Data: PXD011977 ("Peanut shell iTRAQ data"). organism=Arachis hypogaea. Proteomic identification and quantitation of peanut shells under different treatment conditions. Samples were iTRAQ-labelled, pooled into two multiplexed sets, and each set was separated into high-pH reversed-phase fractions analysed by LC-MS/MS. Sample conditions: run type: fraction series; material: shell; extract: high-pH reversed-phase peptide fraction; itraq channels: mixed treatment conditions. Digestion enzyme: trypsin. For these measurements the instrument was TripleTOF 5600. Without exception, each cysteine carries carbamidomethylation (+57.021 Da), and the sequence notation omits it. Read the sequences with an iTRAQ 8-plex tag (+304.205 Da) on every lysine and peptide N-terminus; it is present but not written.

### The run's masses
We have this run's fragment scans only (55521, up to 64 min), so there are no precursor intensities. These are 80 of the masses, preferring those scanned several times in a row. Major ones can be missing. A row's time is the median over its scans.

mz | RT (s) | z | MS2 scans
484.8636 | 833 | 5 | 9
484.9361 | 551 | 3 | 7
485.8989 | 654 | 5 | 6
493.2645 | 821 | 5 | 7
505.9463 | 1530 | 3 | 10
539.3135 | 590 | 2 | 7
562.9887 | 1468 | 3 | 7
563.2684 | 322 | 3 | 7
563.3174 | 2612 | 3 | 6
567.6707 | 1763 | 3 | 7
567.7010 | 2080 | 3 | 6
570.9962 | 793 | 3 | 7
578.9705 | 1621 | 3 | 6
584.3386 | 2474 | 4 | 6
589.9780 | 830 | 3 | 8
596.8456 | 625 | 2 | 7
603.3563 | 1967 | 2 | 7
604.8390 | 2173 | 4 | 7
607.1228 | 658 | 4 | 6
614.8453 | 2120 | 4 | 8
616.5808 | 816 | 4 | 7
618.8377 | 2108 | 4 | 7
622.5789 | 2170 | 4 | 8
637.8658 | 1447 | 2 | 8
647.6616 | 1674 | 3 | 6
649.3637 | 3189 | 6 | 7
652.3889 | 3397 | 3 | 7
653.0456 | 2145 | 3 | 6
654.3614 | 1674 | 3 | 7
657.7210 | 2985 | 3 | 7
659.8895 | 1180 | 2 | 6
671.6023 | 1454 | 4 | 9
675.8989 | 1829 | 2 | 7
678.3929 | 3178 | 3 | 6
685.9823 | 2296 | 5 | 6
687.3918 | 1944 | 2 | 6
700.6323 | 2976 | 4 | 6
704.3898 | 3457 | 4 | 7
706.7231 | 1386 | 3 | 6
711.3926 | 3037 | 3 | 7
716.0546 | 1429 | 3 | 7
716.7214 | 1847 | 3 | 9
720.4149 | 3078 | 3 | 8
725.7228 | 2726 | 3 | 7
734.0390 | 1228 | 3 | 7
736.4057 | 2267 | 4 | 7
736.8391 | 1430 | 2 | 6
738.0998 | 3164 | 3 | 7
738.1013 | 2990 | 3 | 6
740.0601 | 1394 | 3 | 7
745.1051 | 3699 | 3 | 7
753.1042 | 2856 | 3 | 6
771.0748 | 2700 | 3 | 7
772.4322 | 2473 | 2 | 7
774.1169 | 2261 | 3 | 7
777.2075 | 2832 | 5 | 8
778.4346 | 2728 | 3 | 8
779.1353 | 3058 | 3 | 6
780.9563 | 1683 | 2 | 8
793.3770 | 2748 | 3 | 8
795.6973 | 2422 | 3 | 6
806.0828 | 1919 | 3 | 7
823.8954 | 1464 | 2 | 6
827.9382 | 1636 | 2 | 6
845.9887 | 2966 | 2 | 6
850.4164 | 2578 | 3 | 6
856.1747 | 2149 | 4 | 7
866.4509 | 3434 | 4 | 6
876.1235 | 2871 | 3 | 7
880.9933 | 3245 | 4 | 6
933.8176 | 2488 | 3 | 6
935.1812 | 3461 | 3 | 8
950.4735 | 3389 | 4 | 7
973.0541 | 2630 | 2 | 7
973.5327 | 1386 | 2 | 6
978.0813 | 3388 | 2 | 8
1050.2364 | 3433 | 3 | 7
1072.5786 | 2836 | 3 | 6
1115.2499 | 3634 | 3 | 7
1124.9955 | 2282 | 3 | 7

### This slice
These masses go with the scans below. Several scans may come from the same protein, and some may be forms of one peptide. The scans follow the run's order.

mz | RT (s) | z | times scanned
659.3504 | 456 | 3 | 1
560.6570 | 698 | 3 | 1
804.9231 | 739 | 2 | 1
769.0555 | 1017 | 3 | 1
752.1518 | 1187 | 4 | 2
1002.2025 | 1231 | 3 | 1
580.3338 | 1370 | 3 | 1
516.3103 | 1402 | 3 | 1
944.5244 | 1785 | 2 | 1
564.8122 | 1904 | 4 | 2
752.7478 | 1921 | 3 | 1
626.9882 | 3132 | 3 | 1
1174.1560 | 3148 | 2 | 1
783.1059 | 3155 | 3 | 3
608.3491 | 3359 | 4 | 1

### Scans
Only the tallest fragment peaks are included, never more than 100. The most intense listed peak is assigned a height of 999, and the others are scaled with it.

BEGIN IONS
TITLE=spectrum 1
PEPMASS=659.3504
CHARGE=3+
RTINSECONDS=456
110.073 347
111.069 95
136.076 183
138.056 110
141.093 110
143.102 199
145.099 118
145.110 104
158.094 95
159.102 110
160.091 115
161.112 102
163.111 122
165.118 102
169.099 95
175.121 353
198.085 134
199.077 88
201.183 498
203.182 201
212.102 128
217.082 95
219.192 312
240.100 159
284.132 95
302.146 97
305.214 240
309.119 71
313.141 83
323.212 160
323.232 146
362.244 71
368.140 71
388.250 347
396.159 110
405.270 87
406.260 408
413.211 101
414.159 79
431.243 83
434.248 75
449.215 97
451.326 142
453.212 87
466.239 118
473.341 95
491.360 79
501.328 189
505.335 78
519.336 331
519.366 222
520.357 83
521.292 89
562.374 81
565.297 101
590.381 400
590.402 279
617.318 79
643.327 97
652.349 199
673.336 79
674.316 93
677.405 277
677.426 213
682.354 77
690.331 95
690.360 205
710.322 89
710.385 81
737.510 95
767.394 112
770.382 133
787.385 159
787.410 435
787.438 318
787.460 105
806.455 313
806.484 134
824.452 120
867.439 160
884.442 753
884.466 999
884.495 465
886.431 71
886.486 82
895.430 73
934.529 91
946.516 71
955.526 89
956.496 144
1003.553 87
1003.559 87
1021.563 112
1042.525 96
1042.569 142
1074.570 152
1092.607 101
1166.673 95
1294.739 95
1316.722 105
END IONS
Fragment matches: 175.121 (y1 +R); 690.360 (y6); 787.410 (y7 +P); 884.466 (y8 +P); 1042.525 (y10 +SA); 406.260 (b1 +T); 519.336 (b2 +I); 590.381 (b3 +A); 677.405 (b4 +S); 806.455 (b5 +E); 934.529 (b6 +Q); 1021.563 (b7 +S); 158.094 (y1-NH3); 673.336 (y6-NH3); 770.382 (y7-NH3); 867.439 (y8-NH3); 501.328 (b2-H2O); 1003.553 (b7-H2O); 1074.570 (b8-H2O); 305.214 (intact tag)
Interpretation: TIASEQSAPPNSNSIR
Confidence in the match: high
Protein: Peroxidase (Ahy_B04g069825, A0A444ZDN9)

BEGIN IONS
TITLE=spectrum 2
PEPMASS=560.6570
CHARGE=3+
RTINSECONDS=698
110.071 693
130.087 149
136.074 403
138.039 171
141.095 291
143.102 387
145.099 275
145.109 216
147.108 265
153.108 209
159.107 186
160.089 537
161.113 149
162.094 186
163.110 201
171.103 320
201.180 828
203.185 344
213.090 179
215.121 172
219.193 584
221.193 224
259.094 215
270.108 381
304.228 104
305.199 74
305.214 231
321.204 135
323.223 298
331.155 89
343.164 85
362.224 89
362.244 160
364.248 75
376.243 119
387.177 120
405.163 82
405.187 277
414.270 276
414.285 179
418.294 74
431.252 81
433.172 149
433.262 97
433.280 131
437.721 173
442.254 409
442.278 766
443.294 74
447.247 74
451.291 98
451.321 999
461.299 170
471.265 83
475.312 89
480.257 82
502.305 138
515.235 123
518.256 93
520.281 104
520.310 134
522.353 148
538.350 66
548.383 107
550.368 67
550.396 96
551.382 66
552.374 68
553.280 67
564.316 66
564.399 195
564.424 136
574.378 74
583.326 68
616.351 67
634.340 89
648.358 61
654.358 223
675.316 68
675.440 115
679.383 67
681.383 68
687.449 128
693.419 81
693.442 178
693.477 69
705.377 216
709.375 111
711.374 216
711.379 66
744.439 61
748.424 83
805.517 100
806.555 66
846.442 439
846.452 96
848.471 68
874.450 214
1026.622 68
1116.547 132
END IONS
Fragment matches: 451.321 (y1 +K); 564.399 (y2 +I); 693.442 (y3 +E); 1026.622 (y6 +GYI); 442.278 (b1 +H); 654.358 (b3 +PD); 711.374 (b4 +G); 874.450 (b5 +Y); 437.721 (b5²⁺); 1116.547 (b7 +IE); 675.440 (y3-H2O); 414.270 (a1); 846.442 (a5); 270.108 (internal PDG); 433.172 (internal PDGY); 110.071 (Imm-H); 136.074 (Imm-Y); 305.214 (intact tag)
Interpretation: HPDGYIEIK
Confidence in the match: fairly high
Runners-up: HPDGYLEIK (very low)
These differ only by I and L, which have the same mass.
Protein: Acetate/butyrate--CoA ligase AAE7, peroxisomal (Ahy_B01g055564, A0A445AWH6)

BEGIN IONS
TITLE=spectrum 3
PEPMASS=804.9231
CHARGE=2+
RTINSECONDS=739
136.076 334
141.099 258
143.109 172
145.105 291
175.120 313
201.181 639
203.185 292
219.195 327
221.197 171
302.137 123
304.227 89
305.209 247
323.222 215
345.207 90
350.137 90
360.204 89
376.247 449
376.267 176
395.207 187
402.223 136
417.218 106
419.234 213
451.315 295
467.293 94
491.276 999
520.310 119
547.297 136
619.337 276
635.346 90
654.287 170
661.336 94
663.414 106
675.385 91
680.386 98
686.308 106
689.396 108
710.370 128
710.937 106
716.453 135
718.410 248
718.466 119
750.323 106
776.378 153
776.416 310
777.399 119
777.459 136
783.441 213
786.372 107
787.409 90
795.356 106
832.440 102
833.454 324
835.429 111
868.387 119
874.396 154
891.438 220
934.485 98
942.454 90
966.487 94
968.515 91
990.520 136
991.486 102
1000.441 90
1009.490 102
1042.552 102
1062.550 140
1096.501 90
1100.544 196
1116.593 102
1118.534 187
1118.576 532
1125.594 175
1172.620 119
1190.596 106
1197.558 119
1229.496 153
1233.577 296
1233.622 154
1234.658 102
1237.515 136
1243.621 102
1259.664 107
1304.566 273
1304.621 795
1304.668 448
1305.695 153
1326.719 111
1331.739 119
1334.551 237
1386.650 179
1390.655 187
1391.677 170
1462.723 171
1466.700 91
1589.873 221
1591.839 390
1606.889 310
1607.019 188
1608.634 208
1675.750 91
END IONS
Fragment matches: 175.120 (y1 +R); 547.297 (y4 +QLM); 776.416 (y6 +TQ); 891.438 (y7 +D); 990.520 (y8 +V); 1118.576 (y9 +Q); 1233.577 (y10 +D); 376.247 (b1 +A); 491.276 (b2 +D); 619.337 (b3 +Q); 718.410 (b4 +V); 934.485 (b6 +DT); 1062.550 (b7 +Q); 1190.596 (b8 +Q); 402.223 (y3-NH3); 874.396 (y7-NH3); 1100.544 (y9-H2O)
Interpretation: ADQVDTQQLMR
Confidence in the match: high
Protein: GrpE protein homolog (Ahy_A07g031245, A0A445C3C5)

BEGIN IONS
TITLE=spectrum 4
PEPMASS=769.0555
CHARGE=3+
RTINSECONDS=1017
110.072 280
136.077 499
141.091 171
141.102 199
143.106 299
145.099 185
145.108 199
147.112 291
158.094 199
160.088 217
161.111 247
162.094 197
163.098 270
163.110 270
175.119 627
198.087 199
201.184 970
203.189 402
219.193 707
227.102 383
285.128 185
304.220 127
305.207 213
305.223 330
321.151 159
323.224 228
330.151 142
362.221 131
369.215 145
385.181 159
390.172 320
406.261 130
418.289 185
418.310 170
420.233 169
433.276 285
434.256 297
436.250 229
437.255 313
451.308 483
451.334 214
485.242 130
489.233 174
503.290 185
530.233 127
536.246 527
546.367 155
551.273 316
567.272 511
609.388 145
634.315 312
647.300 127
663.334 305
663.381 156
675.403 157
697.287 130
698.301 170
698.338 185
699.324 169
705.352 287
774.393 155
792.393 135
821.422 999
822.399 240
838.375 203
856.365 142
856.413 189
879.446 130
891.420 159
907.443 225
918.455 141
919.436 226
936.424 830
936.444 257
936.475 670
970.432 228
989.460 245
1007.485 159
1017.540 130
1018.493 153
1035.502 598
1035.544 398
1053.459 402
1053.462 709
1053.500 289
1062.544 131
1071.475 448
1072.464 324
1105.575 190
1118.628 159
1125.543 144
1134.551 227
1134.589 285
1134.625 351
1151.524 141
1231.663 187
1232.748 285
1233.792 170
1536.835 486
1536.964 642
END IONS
Fragment matches: 175.119 (y1 +R); 437.255 (y3 +YV); 663.334 (y5 +PE); 821.422 (y7 +GT); 936.444 (y8 +N[Deamidated]); 1035.502 (y9 +V); 1134.589 (y10 +V); 436.250 (b1 +M); 551.273 (b2 +D); 970.432 (b6); 1071.475 (b7 +T); 158.094 (y1-NH3); 1018.493 (y9-NH3); 634.315 (b3-CH4SO); 705.352 (b4-CH4SO); 838.375 (b5-H2O); 1053.462 (b7-H2O); 489.233 (internal PEYV); 136.077 (Imm-Y)
Interpretation: MDM[Oxidation]ASNTVVVN[Deamidated]GTPEYVR via the M+1 peak
Confidence in the match: medium
Protein: NADP-dependent oxidoreductase domain-containing protein (Ahy_A06g027506, A0A445CNX1), if the peptide is right

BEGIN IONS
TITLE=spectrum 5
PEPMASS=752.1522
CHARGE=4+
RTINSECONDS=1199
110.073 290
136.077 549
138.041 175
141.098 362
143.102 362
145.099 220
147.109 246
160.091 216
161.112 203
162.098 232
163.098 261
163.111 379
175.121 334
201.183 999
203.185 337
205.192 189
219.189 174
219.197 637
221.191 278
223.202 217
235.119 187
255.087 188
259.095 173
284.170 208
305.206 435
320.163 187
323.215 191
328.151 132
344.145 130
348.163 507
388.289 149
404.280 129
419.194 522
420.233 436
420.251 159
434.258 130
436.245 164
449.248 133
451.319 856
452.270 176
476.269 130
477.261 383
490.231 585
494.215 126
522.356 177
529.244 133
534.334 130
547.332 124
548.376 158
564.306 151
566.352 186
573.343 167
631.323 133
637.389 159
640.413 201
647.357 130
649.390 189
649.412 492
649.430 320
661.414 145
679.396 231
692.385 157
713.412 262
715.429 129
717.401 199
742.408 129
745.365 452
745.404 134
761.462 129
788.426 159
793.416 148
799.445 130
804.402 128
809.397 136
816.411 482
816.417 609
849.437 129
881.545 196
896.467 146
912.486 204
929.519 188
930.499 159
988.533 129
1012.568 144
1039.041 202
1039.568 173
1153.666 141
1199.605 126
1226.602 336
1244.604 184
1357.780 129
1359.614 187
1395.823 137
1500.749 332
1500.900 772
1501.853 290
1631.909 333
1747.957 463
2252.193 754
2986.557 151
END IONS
Fragment matches: 451.319 (y1 +K); 566.352 (y2 +D); 713.412 (y3 +F); 1357.780 (y6 +PDK); 679.396 (y6²⁺); 1747.957 (y10); 988.533 (y12²⁺ +N[Deamidated]L); 1039.041 (y13²⁺ +T); 420.233 (b1 +N[Deamidated]); 477.261 (b2 +G); 631.323 (b4 +PG); 745.365 (b5 +N); 816.417 (b6 +A); 912.486 (b7-NH3)
Interpretation: N[Deamidated]GPGNALTN[Deamidated]LDSSTPDKFDK
Confidence in the match: fairly high
Protein: Peroxidase (Ahy_B04g069825, A0A444ZDN9)

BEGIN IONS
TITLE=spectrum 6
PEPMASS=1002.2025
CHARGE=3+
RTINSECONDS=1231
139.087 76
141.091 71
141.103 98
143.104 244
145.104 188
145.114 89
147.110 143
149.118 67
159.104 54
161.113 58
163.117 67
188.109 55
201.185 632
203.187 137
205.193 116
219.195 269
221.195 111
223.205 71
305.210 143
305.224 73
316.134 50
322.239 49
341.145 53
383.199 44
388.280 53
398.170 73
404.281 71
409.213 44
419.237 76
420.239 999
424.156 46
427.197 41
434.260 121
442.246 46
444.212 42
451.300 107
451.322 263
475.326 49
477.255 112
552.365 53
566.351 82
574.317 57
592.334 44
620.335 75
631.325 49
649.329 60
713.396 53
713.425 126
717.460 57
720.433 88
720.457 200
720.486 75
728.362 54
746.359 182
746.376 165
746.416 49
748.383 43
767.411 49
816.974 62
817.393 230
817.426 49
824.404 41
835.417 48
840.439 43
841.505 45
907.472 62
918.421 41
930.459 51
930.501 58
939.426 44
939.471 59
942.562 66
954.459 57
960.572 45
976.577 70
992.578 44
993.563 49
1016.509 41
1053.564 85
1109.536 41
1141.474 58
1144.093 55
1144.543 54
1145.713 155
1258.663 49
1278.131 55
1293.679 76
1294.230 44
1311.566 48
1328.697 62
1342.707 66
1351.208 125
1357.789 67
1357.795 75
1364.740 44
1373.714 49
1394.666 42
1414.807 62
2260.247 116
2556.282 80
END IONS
Relative to scan 5, this peptide measures about 0.99 Da lighter. The peaks in common include scan 5's b1, b2, b4, y1, y2, y3 and y6.
Fragment matches: 451.322 (y1 +K); 566.351 (y2 +D); 713.425 (y3 +F); 1145.713 (y4 +K); 1357.795 (y6 +PD); 2260.247 (y15); 420.239 (b1 +N[Deamidated]); 477.255 (b2 +G); 574.317 (b3 +P); 631.325 (b4 +G); 728.362 (b5-NH3); 444.212 (internal TNLD)
Interpretation: N[Deamidated]GPGNALTNLDSSTPDKFDK
Confidence in the match: high
Protein: Peroxidase (Ahy_B04g069825, A0A444ZDN9)

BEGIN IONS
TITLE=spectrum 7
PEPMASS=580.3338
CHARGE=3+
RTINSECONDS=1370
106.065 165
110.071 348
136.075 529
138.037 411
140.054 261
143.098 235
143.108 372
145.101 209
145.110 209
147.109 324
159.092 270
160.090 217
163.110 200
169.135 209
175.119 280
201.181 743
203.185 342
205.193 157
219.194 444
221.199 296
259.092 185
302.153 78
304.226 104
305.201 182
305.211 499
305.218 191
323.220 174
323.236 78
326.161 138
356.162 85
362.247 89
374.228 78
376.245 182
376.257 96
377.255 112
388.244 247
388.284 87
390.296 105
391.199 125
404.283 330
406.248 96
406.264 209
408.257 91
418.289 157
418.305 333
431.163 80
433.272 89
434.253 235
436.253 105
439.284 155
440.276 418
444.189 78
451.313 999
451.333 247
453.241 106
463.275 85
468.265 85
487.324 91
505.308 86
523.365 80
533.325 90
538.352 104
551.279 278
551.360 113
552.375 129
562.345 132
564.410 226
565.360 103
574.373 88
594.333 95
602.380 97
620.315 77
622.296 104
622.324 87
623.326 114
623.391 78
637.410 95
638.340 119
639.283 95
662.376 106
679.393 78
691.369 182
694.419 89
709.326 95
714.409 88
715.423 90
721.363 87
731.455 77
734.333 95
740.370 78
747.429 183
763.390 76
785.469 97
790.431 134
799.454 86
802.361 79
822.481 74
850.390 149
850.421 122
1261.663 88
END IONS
Fragment matches: 451.313 (y1 +K); 564.410 (y2 +L); 822.481 (y4 +EE); 436.253 (b1 +M); 551.279 (b2 +D); 622.324 (b3 +A); 408.257 (a1); 594.333 (a3); 305.211 (intact tag)
Interpretation: MDAVPVEELK
Confidence in the match: low
Runners-up: MDM[Oxidation]KASK (low)
The evidence is split between these peptides.
Protein: RNA-dependent RNA polymerase (Ahy_A10g050893, A0A445BAR9), if the peptide is right

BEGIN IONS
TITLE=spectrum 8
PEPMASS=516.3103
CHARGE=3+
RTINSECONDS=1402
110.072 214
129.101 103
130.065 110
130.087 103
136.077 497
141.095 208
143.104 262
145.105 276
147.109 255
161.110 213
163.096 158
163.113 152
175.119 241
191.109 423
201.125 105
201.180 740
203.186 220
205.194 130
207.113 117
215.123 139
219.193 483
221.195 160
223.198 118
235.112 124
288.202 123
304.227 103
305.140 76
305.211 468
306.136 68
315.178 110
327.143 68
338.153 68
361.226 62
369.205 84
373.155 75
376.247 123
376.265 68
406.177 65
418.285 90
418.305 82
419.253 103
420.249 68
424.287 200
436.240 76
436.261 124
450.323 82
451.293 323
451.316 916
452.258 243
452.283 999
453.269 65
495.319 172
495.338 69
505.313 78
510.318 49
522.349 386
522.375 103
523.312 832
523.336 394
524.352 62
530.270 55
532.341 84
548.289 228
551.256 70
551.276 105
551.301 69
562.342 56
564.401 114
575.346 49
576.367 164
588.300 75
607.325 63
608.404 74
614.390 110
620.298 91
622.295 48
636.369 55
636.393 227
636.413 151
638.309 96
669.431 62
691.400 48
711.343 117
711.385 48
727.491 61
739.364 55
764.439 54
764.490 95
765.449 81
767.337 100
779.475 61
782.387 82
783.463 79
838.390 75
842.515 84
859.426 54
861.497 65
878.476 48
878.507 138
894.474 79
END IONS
Fragment matches: 451.316 (y1 +K); 522.349 (y2 +A); 669.431 (y3 +F); 783.463 (y4 +N); 452.283 (b1 +F); 523.312 (b2 +A); 636.393 (b3 +I); 878.507 (b5 +QN); 765.449 (y4-H2O); 505.313 (b2-H2O); 424.287 (a1); 495.319 (a2); 608.404 (a3); 510.318 (parent-H2O³⁺); 305.211 (intact tag)
Interpretation: FAIQNFAK
Confidence in the match: high
Protein: GrpE protein homolog (Ahy_A07g031245, A0A445C3C5)
Further peaks fit a co-eluting peptide: MDSEAYEMLR [z=3] - 175.119 (y1); 288.202 (y2); 551.276 (b2); 638.309 (b3); 711.343 (y5); 782.387 (y6); 838.390 (b5)

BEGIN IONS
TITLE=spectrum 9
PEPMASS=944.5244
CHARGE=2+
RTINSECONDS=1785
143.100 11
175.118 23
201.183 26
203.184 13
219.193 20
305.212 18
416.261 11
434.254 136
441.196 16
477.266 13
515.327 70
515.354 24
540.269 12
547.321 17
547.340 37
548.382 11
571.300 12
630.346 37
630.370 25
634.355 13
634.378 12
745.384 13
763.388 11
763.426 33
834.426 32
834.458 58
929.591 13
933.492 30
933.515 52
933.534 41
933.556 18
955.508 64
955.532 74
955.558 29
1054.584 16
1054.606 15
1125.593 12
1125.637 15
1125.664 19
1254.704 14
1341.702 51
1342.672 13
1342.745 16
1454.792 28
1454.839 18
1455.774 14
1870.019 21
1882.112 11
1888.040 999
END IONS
Fragment matches: 175.118 (y1 +R); 416.261 (y4 +AGI); 515.327 (y5 +V); 630.346 (y6 +D); 745.384 (y7 +D); 955.532 (y9 +PI); 1054.584 (y10 +V); 1125.637 (y11 +A); 1341.702 (y13 +SE); 1454.792 (y14 +I); 434.254 (b1 +E); 547.340 (b2 +I); 634.378 (b3 +S); 763.426 (b4 +E); 834.458 (b5 +A); 933.515 (b6 +V); 1888.040 (parent); 441.196 (internal PIDD); 540.269 (internal PIDDV); 305.212 (intact tag)
Interpretation: EISEAVPIDDVAGIR
Confidence in the match: high
Protein: a variant or close relative of NADP-dependent oxidoreductase domain-containing protein (Ahy_A06g027506, A0A445CNX1)

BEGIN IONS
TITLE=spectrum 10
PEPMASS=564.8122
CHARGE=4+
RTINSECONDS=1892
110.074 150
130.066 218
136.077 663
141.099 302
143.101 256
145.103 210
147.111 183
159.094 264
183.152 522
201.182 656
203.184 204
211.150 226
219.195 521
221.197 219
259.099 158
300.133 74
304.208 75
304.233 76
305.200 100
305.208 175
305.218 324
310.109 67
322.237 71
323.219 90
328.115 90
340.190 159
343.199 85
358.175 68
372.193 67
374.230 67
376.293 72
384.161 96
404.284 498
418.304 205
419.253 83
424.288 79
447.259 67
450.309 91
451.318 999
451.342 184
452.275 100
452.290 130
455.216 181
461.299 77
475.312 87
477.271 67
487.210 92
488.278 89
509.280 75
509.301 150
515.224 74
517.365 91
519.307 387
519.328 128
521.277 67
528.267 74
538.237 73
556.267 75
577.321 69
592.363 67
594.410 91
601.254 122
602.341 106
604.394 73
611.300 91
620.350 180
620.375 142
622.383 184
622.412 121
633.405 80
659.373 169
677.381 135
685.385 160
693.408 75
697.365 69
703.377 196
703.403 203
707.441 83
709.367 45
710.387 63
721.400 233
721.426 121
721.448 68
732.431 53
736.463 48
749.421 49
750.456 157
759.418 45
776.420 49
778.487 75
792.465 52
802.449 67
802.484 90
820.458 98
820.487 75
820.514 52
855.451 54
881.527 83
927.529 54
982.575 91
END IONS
Fragment matches: 451.318 (y1 +K); 750.456 (y4 +GEL); 404.284 (b1 +V); 519.307 (b2 +D); 620.350 (b3 +T); 721.400 (b4 +T); 820.458 (b5 +V); 759.418 (y11-H2O²⁺); 602.341 (b3-H2O); 703.403 (b4-H2O); 802.449 (b5-H2O); 376.293 (a1); 592.363 (a3); 693.408 (a4)
Interpretation: VDTTVPIEDTMGELK
Confidence in the match: high
Protein: NADP-dependent oxidoreductase domain-containing protein (Ahy_A06g027506, A0A445CNX1)

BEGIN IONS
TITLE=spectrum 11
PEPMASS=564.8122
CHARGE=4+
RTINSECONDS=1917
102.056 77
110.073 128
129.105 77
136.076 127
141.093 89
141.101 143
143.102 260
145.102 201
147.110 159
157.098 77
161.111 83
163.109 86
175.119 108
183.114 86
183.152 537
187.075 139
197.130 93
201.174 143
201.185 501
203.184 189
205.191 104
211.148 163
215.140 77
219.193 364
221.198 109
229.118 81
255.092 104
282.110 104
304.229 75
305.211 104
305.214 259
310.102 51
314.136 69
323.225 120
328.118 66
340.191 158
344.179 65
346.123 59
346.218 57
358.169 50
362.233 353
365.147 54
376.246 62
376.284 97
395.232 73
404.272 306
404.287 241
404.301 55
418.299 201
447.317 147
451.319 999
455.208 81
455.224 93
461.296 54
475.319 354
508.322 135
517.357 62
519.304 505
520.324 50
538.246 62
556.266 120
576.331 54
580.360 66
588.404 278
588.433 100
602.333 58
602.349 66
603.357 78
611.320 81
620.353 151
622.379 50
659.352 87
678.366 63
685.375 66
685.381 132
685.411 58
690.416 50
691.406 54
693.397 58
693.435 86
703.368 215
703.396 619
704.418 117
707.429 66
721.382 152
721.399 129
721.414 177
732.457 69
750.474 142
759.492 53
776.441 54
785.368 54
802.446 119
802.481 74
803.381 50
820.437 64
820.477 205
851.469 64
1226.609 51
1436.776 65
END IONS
The same precursor as scan 10 and at about the same time. Shared peaks include scan 10's b1, b2, b3, b4, b5 and y1.
Fragment matches: 451.319 (y1 +K); 693.435 (y3 +EL); 750.474 (y4 +G); 1226.609 (y8); 1436.776 (y10 +PI); 404.287 (b1 +V); 519.304 (b2 +D); 620.353 (b3 +T); 721.399 (b4 +T); 820.477 (b5 +V); 732.457 (y4-H2O); 602.349 (b3-H2O); 703.396 (b4-H2O); 802.446 (b5-H2O); 376.284 (a1); 346.123 (internal EDT); 102.056 (Imm-E); 305.214 (intact tag)
Interpretation: VDTTVPIEDTMGELK
Confidence in the match: high
Protein: NADP-dependent oxidoreductase domain-containing protein (Ahy_A06g027506, A0A445CNX1)

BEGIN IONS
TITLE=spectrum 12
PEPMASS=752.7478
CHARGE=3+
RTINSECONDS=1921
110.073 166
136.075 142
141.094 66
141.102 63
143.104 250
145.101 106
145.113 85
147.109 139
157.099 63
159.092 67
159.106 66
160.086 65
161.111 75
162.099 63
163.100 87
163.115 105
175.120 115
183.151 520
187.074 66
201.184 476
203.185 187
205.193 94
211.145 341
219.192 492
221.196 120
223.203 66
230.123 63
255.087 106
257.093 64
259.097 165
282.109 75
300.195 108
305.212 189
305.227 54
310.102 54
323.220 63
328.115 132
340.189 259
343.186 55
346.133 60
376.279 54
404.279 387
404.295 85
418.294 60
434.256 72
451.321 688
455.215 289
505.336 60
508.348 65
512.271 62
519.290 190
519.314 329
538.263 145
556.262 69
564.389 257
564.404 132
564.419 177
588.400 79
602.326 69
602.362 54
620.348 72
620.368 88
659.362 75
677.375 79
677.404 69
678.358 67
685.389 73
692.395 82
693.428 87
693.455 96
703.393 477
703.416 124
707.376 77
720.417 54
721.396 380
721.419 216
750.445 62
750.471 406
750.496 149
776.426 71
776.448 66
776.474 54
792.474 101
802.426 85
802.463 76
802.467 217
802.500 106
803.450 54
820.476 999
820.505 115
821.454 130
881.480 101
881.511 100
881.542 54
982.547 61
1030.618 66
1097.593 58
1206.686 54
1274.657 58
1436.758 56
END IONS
The same neutral mass as scan 10, at another charge and at about the same time. The peaks in common include scan 10's b1, b2, b3, b4, b5, y1 and y4.
Fragment matches: 451.321 (y1 +K); 564.404 (y2 +L); 693.455 (y3 +E); 750.471 (y4 +G); 881.511 (y5 +M); 982.547 (y6 +T); 1097.593 (y7 +D); 1436.758 (y10 +PIE); 404.279 (b1 +V); 519.314 (b2 +D); 620.348 (b3 +T); 721.396 (b4 +T); 820.476 (b5 +V); 1030.618 (b7 +PI); 1274.657 (b9 +ED); 703.393 (b4-H2O); 802.463 (b5-H2O); 376.279 (a1); 340.189 (internal PIE); 455.215 (internal PIED); 556.262 (internal PIEDT); 305.212 (intact tag)
Interpretation: VDTTVPIEDTMGELK
Confidence in the match: high
Protein: NADP-dependent oxidoreductase domain-containing protein (Ahy_A06g027506, A0A445CNX1)

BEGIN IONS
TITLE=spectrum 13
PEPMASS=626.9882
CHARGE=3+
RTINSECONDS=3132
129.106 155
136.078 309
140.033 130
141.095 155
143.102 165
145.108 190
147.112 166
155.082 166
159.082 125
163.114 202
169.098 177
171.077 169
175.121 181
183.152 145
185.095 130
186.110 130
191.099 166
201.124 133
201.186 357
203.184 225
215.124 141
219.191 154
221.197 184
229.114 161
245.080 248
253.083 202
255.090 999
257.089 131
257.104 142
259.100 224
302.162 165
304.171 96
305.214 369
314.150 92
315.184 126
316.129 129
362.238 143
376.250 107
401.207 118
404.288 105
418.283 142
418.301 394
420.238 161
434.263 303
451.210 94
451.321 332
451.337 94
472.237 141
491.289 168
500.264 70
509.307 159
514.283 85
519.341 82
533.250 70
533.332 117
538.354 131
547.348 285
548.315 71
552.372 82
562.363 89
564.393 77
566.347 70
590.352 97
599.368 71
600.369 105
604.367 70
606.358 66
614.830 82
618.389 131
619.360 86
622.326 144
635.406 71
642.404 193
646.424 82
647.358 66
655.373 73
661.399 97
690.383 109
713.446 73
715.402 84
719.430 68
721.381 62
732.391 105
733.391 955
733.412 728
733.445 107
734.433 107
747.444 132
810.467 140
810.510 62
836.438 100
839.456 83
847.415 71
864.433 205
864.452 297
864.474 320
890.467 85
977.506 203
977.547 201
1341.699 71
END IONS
Fragment matches: 451.321 (y1 +K); 538.354 (y2 +S); 404.288 (b1 +V); 533.332 (b2 +E); 604.367 (b3 +A); 733.412 (b4 +E); 864.452 (b5 +M); 715.402 (b4-H2O); 305.214 (intact tag)
Interpretation: VEAEMNM[Oxidation]TDSK
Confidence in the match: medium
Protein: BAH domain-containing protein (Ahy_B05g075954, A0A444Z2N2), if the peptide is right

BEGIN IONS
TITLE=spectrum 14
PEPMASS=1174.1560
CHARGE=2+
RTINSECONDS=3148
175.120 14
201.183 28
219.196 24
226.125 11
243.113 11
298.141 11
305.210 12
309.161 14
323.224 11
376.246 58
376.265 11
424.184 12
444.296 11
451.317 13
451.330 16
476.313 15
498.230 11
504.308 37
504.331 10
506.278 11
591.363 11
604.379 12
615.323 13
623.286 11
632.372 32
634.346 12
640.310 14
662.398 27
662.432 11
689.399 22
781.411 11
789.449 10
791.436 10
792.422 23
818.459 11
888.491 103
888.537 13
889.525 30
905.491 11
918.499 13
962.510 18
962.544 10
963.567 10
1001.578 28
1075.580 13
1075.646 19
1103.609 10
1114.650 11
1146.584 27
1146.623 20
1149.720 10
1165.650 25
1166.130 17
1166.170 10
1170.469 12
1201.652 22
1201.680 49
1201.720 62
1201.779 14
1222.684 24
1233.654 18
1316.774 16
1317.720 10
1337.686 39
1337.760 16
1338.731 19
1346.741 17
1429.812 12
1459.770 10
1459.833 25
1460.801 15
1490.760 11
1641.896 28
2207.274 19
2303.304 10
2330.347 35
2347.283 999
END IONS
Fragment matches: 175.120 (y1 +R); 444.296 (y4 +AVV); 591.363 (y5 +F); 662.398 (y6 +A); 791.436 (y7 +E); 888.491 (y8 +P); 1001.578 (y9 +L); 1114.650 (y10 +L); 1201.680 (y11 +S); 1429.812 (y13 +LD); 376.246 (b1 +A); 504.308 (b2 +Q); 632.372 (b3 +Q); 689.399 (b4 +G); 918.499 (b6 +QT); 1146.623 (b8 +LD); 1233.654 (b9 +S); 1346.741 (b10 +L); 1459.833 (b11 +L); 1641.896 (y15-NH3); 476.313 (a2); 604.379 (a3); 1165.650 (parent-NH3²⁺); 298.141 (internal PEA)
Interpretation: AQQGQTLDSLLPEAFAVVR
Confidence in the match: high
Protein: Protein translocase subunit SecA (Ahy_A09g045136, A0A445BLN6)

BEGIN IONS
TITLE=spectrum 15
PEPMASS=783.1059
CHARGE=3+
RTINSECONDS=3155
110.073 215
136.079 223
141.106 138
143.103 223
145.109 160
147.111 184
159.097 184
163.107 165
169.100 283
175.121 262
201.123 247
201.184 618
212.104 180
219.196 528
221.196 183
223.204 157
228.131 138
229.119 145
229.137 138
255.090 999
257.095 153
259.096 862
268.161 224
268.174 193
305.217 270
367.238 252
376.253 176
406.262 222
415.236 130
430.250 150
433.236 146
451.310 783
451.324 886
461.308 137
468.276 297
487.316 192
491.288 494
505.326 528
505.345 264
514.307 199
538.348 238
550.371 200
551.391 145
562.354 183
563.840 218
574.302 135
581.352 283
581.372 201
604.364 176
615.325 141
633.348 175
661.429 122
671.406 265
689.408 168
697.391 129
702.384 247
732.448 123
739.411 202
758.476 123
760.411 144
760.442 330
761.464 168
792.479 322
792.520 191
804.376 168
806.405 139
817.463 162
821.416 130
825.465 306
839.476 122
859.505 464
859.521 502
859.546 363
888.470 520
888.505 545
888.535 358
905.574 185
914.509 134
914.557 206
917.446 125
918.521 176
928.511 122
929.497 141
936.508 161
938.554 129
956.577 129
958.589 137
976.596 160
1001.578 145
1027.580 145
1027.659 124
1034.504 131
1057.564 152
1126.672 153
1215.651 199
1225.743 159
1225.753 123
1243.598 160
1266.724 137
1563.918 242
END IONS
The same neutral mass as scan 14, in a different charge state and at about the same time. Recurring here: that scan's b1, b4, y1, y8 and y9.
Fragment matches: 175.121 (y1 +R); 888.505 (y8); 1001.578 (y9 +L); 376.253 (b1 +A); 689.408 (b4 +QQG); 817.463 (b5 +Q); 1215.651 (b9-H2O); 305.217 (intact tag)
Interpretation: AQQGQTLDSLLPEAFAVVR
Confidence in the match: fairly high
Protein: Protein translocase subunit SecA (Ahy_A09g045136, A0A445BLN6)

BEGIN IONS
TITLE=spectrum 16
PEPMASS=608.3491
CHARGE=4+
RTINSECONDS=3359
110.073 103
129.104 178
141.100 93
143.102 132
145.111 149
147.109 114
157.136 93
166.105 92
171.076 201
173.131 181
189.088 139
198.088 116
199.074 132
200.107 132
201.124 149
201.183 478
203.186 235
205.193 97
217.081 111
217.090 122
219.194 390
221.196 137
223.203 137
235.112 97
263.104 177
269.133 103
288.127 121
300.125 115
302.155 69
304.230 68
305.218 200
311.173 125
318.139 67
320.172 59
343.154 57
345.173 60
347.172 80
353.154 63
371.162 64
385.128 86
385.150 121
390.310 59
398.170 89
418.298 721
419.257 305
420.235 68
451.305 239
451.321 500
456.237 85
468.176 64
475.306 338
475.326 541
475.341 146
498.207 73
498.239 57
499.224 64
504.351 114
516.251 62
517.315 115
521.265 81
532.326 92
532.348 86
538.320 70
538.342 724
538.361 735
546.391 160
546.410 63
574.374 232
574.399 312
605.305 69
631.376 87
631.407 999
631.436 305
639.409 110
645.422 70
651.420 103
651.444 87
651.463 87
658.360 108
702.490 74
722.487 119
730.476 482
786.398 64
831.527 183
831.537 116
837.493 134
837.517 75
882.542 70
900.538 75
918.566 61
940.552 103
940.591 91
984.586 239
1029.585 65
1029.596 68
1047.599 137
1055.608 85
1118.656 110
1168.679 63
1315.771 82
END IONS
Fragment matches: 451.321 (y1 +K); 538.342 (y2 +S); 651.444 (y3 +L); 722.487 (y4 +A); 837.493 (y5 +D); 419.257 (y5²⁺); 984.586 (y6 +F); 418.298 (b1 +I); 475.326 (b2 +G); 574.399 (b3 +V); 631.407 (b4 +G); 730.476 (b5 +V); 831.527 (b6 +T); 918.566 (b7 +S); 1047.599 (b8 +E); 1118.656 (b9 +A); 900.538 (b7-H2O); 1029.585 (b8-H2O); 390.310 (a1); 546.391 (a3); 702.490 (a5)
Interpretation: IGVGVTSEAQSIFDALSK
Confidence in the match: high
Protein: AD domain-containing protein (Ahy_B03g062715, A0A444ZVA0)

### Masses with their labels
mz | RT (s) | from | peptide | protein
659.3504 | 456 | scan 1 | TIASEQSAPPNSNSIR | Peroxidase (A0A444ZDN9)
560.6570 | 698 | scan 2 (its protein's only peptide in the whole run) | HPDGYIEIK | Acetate/butyrate--CoA ligase AAE7, peroxisomal (A0A445AWH6) (rests on one peptide)
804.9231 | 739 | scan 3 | ADQVDTQQLMR | GrpE protein homolog (A0A445C3C5)
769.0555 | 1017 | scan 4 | MDM[Oxidation]ASNTVVVN[Deamidated]GTPEYVR via the M+1 peak (uncertain) | NADP-dependent oxidoreductase domain-containing protein (A0A445CNX1), if the peptide is right
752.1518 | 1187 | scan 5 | N[Deamidated]GPGNALTN[Deamidated]LDSSTPDKFDK | Peroxidase (A0A444ZDN9)
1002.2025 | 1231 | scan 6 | N[Deamidated]GPGNALTNLDSSTPDKFDK | Peroxidase (A0A444ZDN9)
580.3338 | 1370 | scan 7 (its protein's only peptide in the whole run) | MDAVPVEELK (only a guess) | RNA-dependent RNA polymerase (A0A445BAR9), if the peptide is right (rests on one peptide)
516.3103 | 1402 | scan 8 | FAIQNFAK | GrpE protein homolog (A0A445C3C5)
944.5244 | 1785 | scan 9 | EISEAVPIDDVAGIR | a variant or close relative of NADP-dependent oxidoreductase domain-containing protein (A0A445CNX1)
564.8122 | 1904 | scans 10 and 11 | VDTTVPIEDTMGELK | NADP-dependent oxidoreductase domain-containing protein (A0A445CNX1)
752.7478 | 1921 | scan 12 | VDTTVPIEDTMGELK | NADP-dependent oxidoreductase domain-containing protein (A0A445CNX1)
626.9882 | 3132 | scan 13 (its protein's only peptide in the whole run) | VEAEMNM[Oxidation]TDSK (uncertain) | BAH domain-containing protein (A0A444Z2N2), if the peptide is right (rests on one peptide)
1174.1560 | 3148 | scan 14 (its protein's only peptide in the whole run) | AQQGQTLDSLLPEAFAVVR | Protein translocase subunit SecA (A0A445BLN6) (rests on one peptide)
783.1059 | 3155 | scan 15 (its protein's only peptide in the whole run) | AQQGQTLDSLLPEAFAVVR | Protein translocase subunit SecA (A0A445BLN6) (rests on one peptide)
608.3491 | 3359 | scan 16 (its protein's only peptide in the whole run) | IGVGVTSEAQSIFDALSK | AD domain-containing protein (A0A444ZVA0) (rests on one peptide)

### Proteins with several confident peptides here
- Scans 1, 5 and 6: 2 peptides of Peroxidase (Ahy_B04g069825, A0A444ZDN9). These scans cover residues 90-105 and 198-217 of its 338 residues.
- Scans 3 and 8: 2 peptides of GrpE protein homolog (Ahy_A07g031245, A0A445C3C5). These scans cover residues 360-370 and 913-920 of its 1044 residues.
- Scans 9, 10, 11 and 12: 2 peptides of NADP-dependent oxidoreductase domain-containing protein (Ahy_A06g027506, A0A445CNX1) or of its close relatives. Scan 4 may belong here too.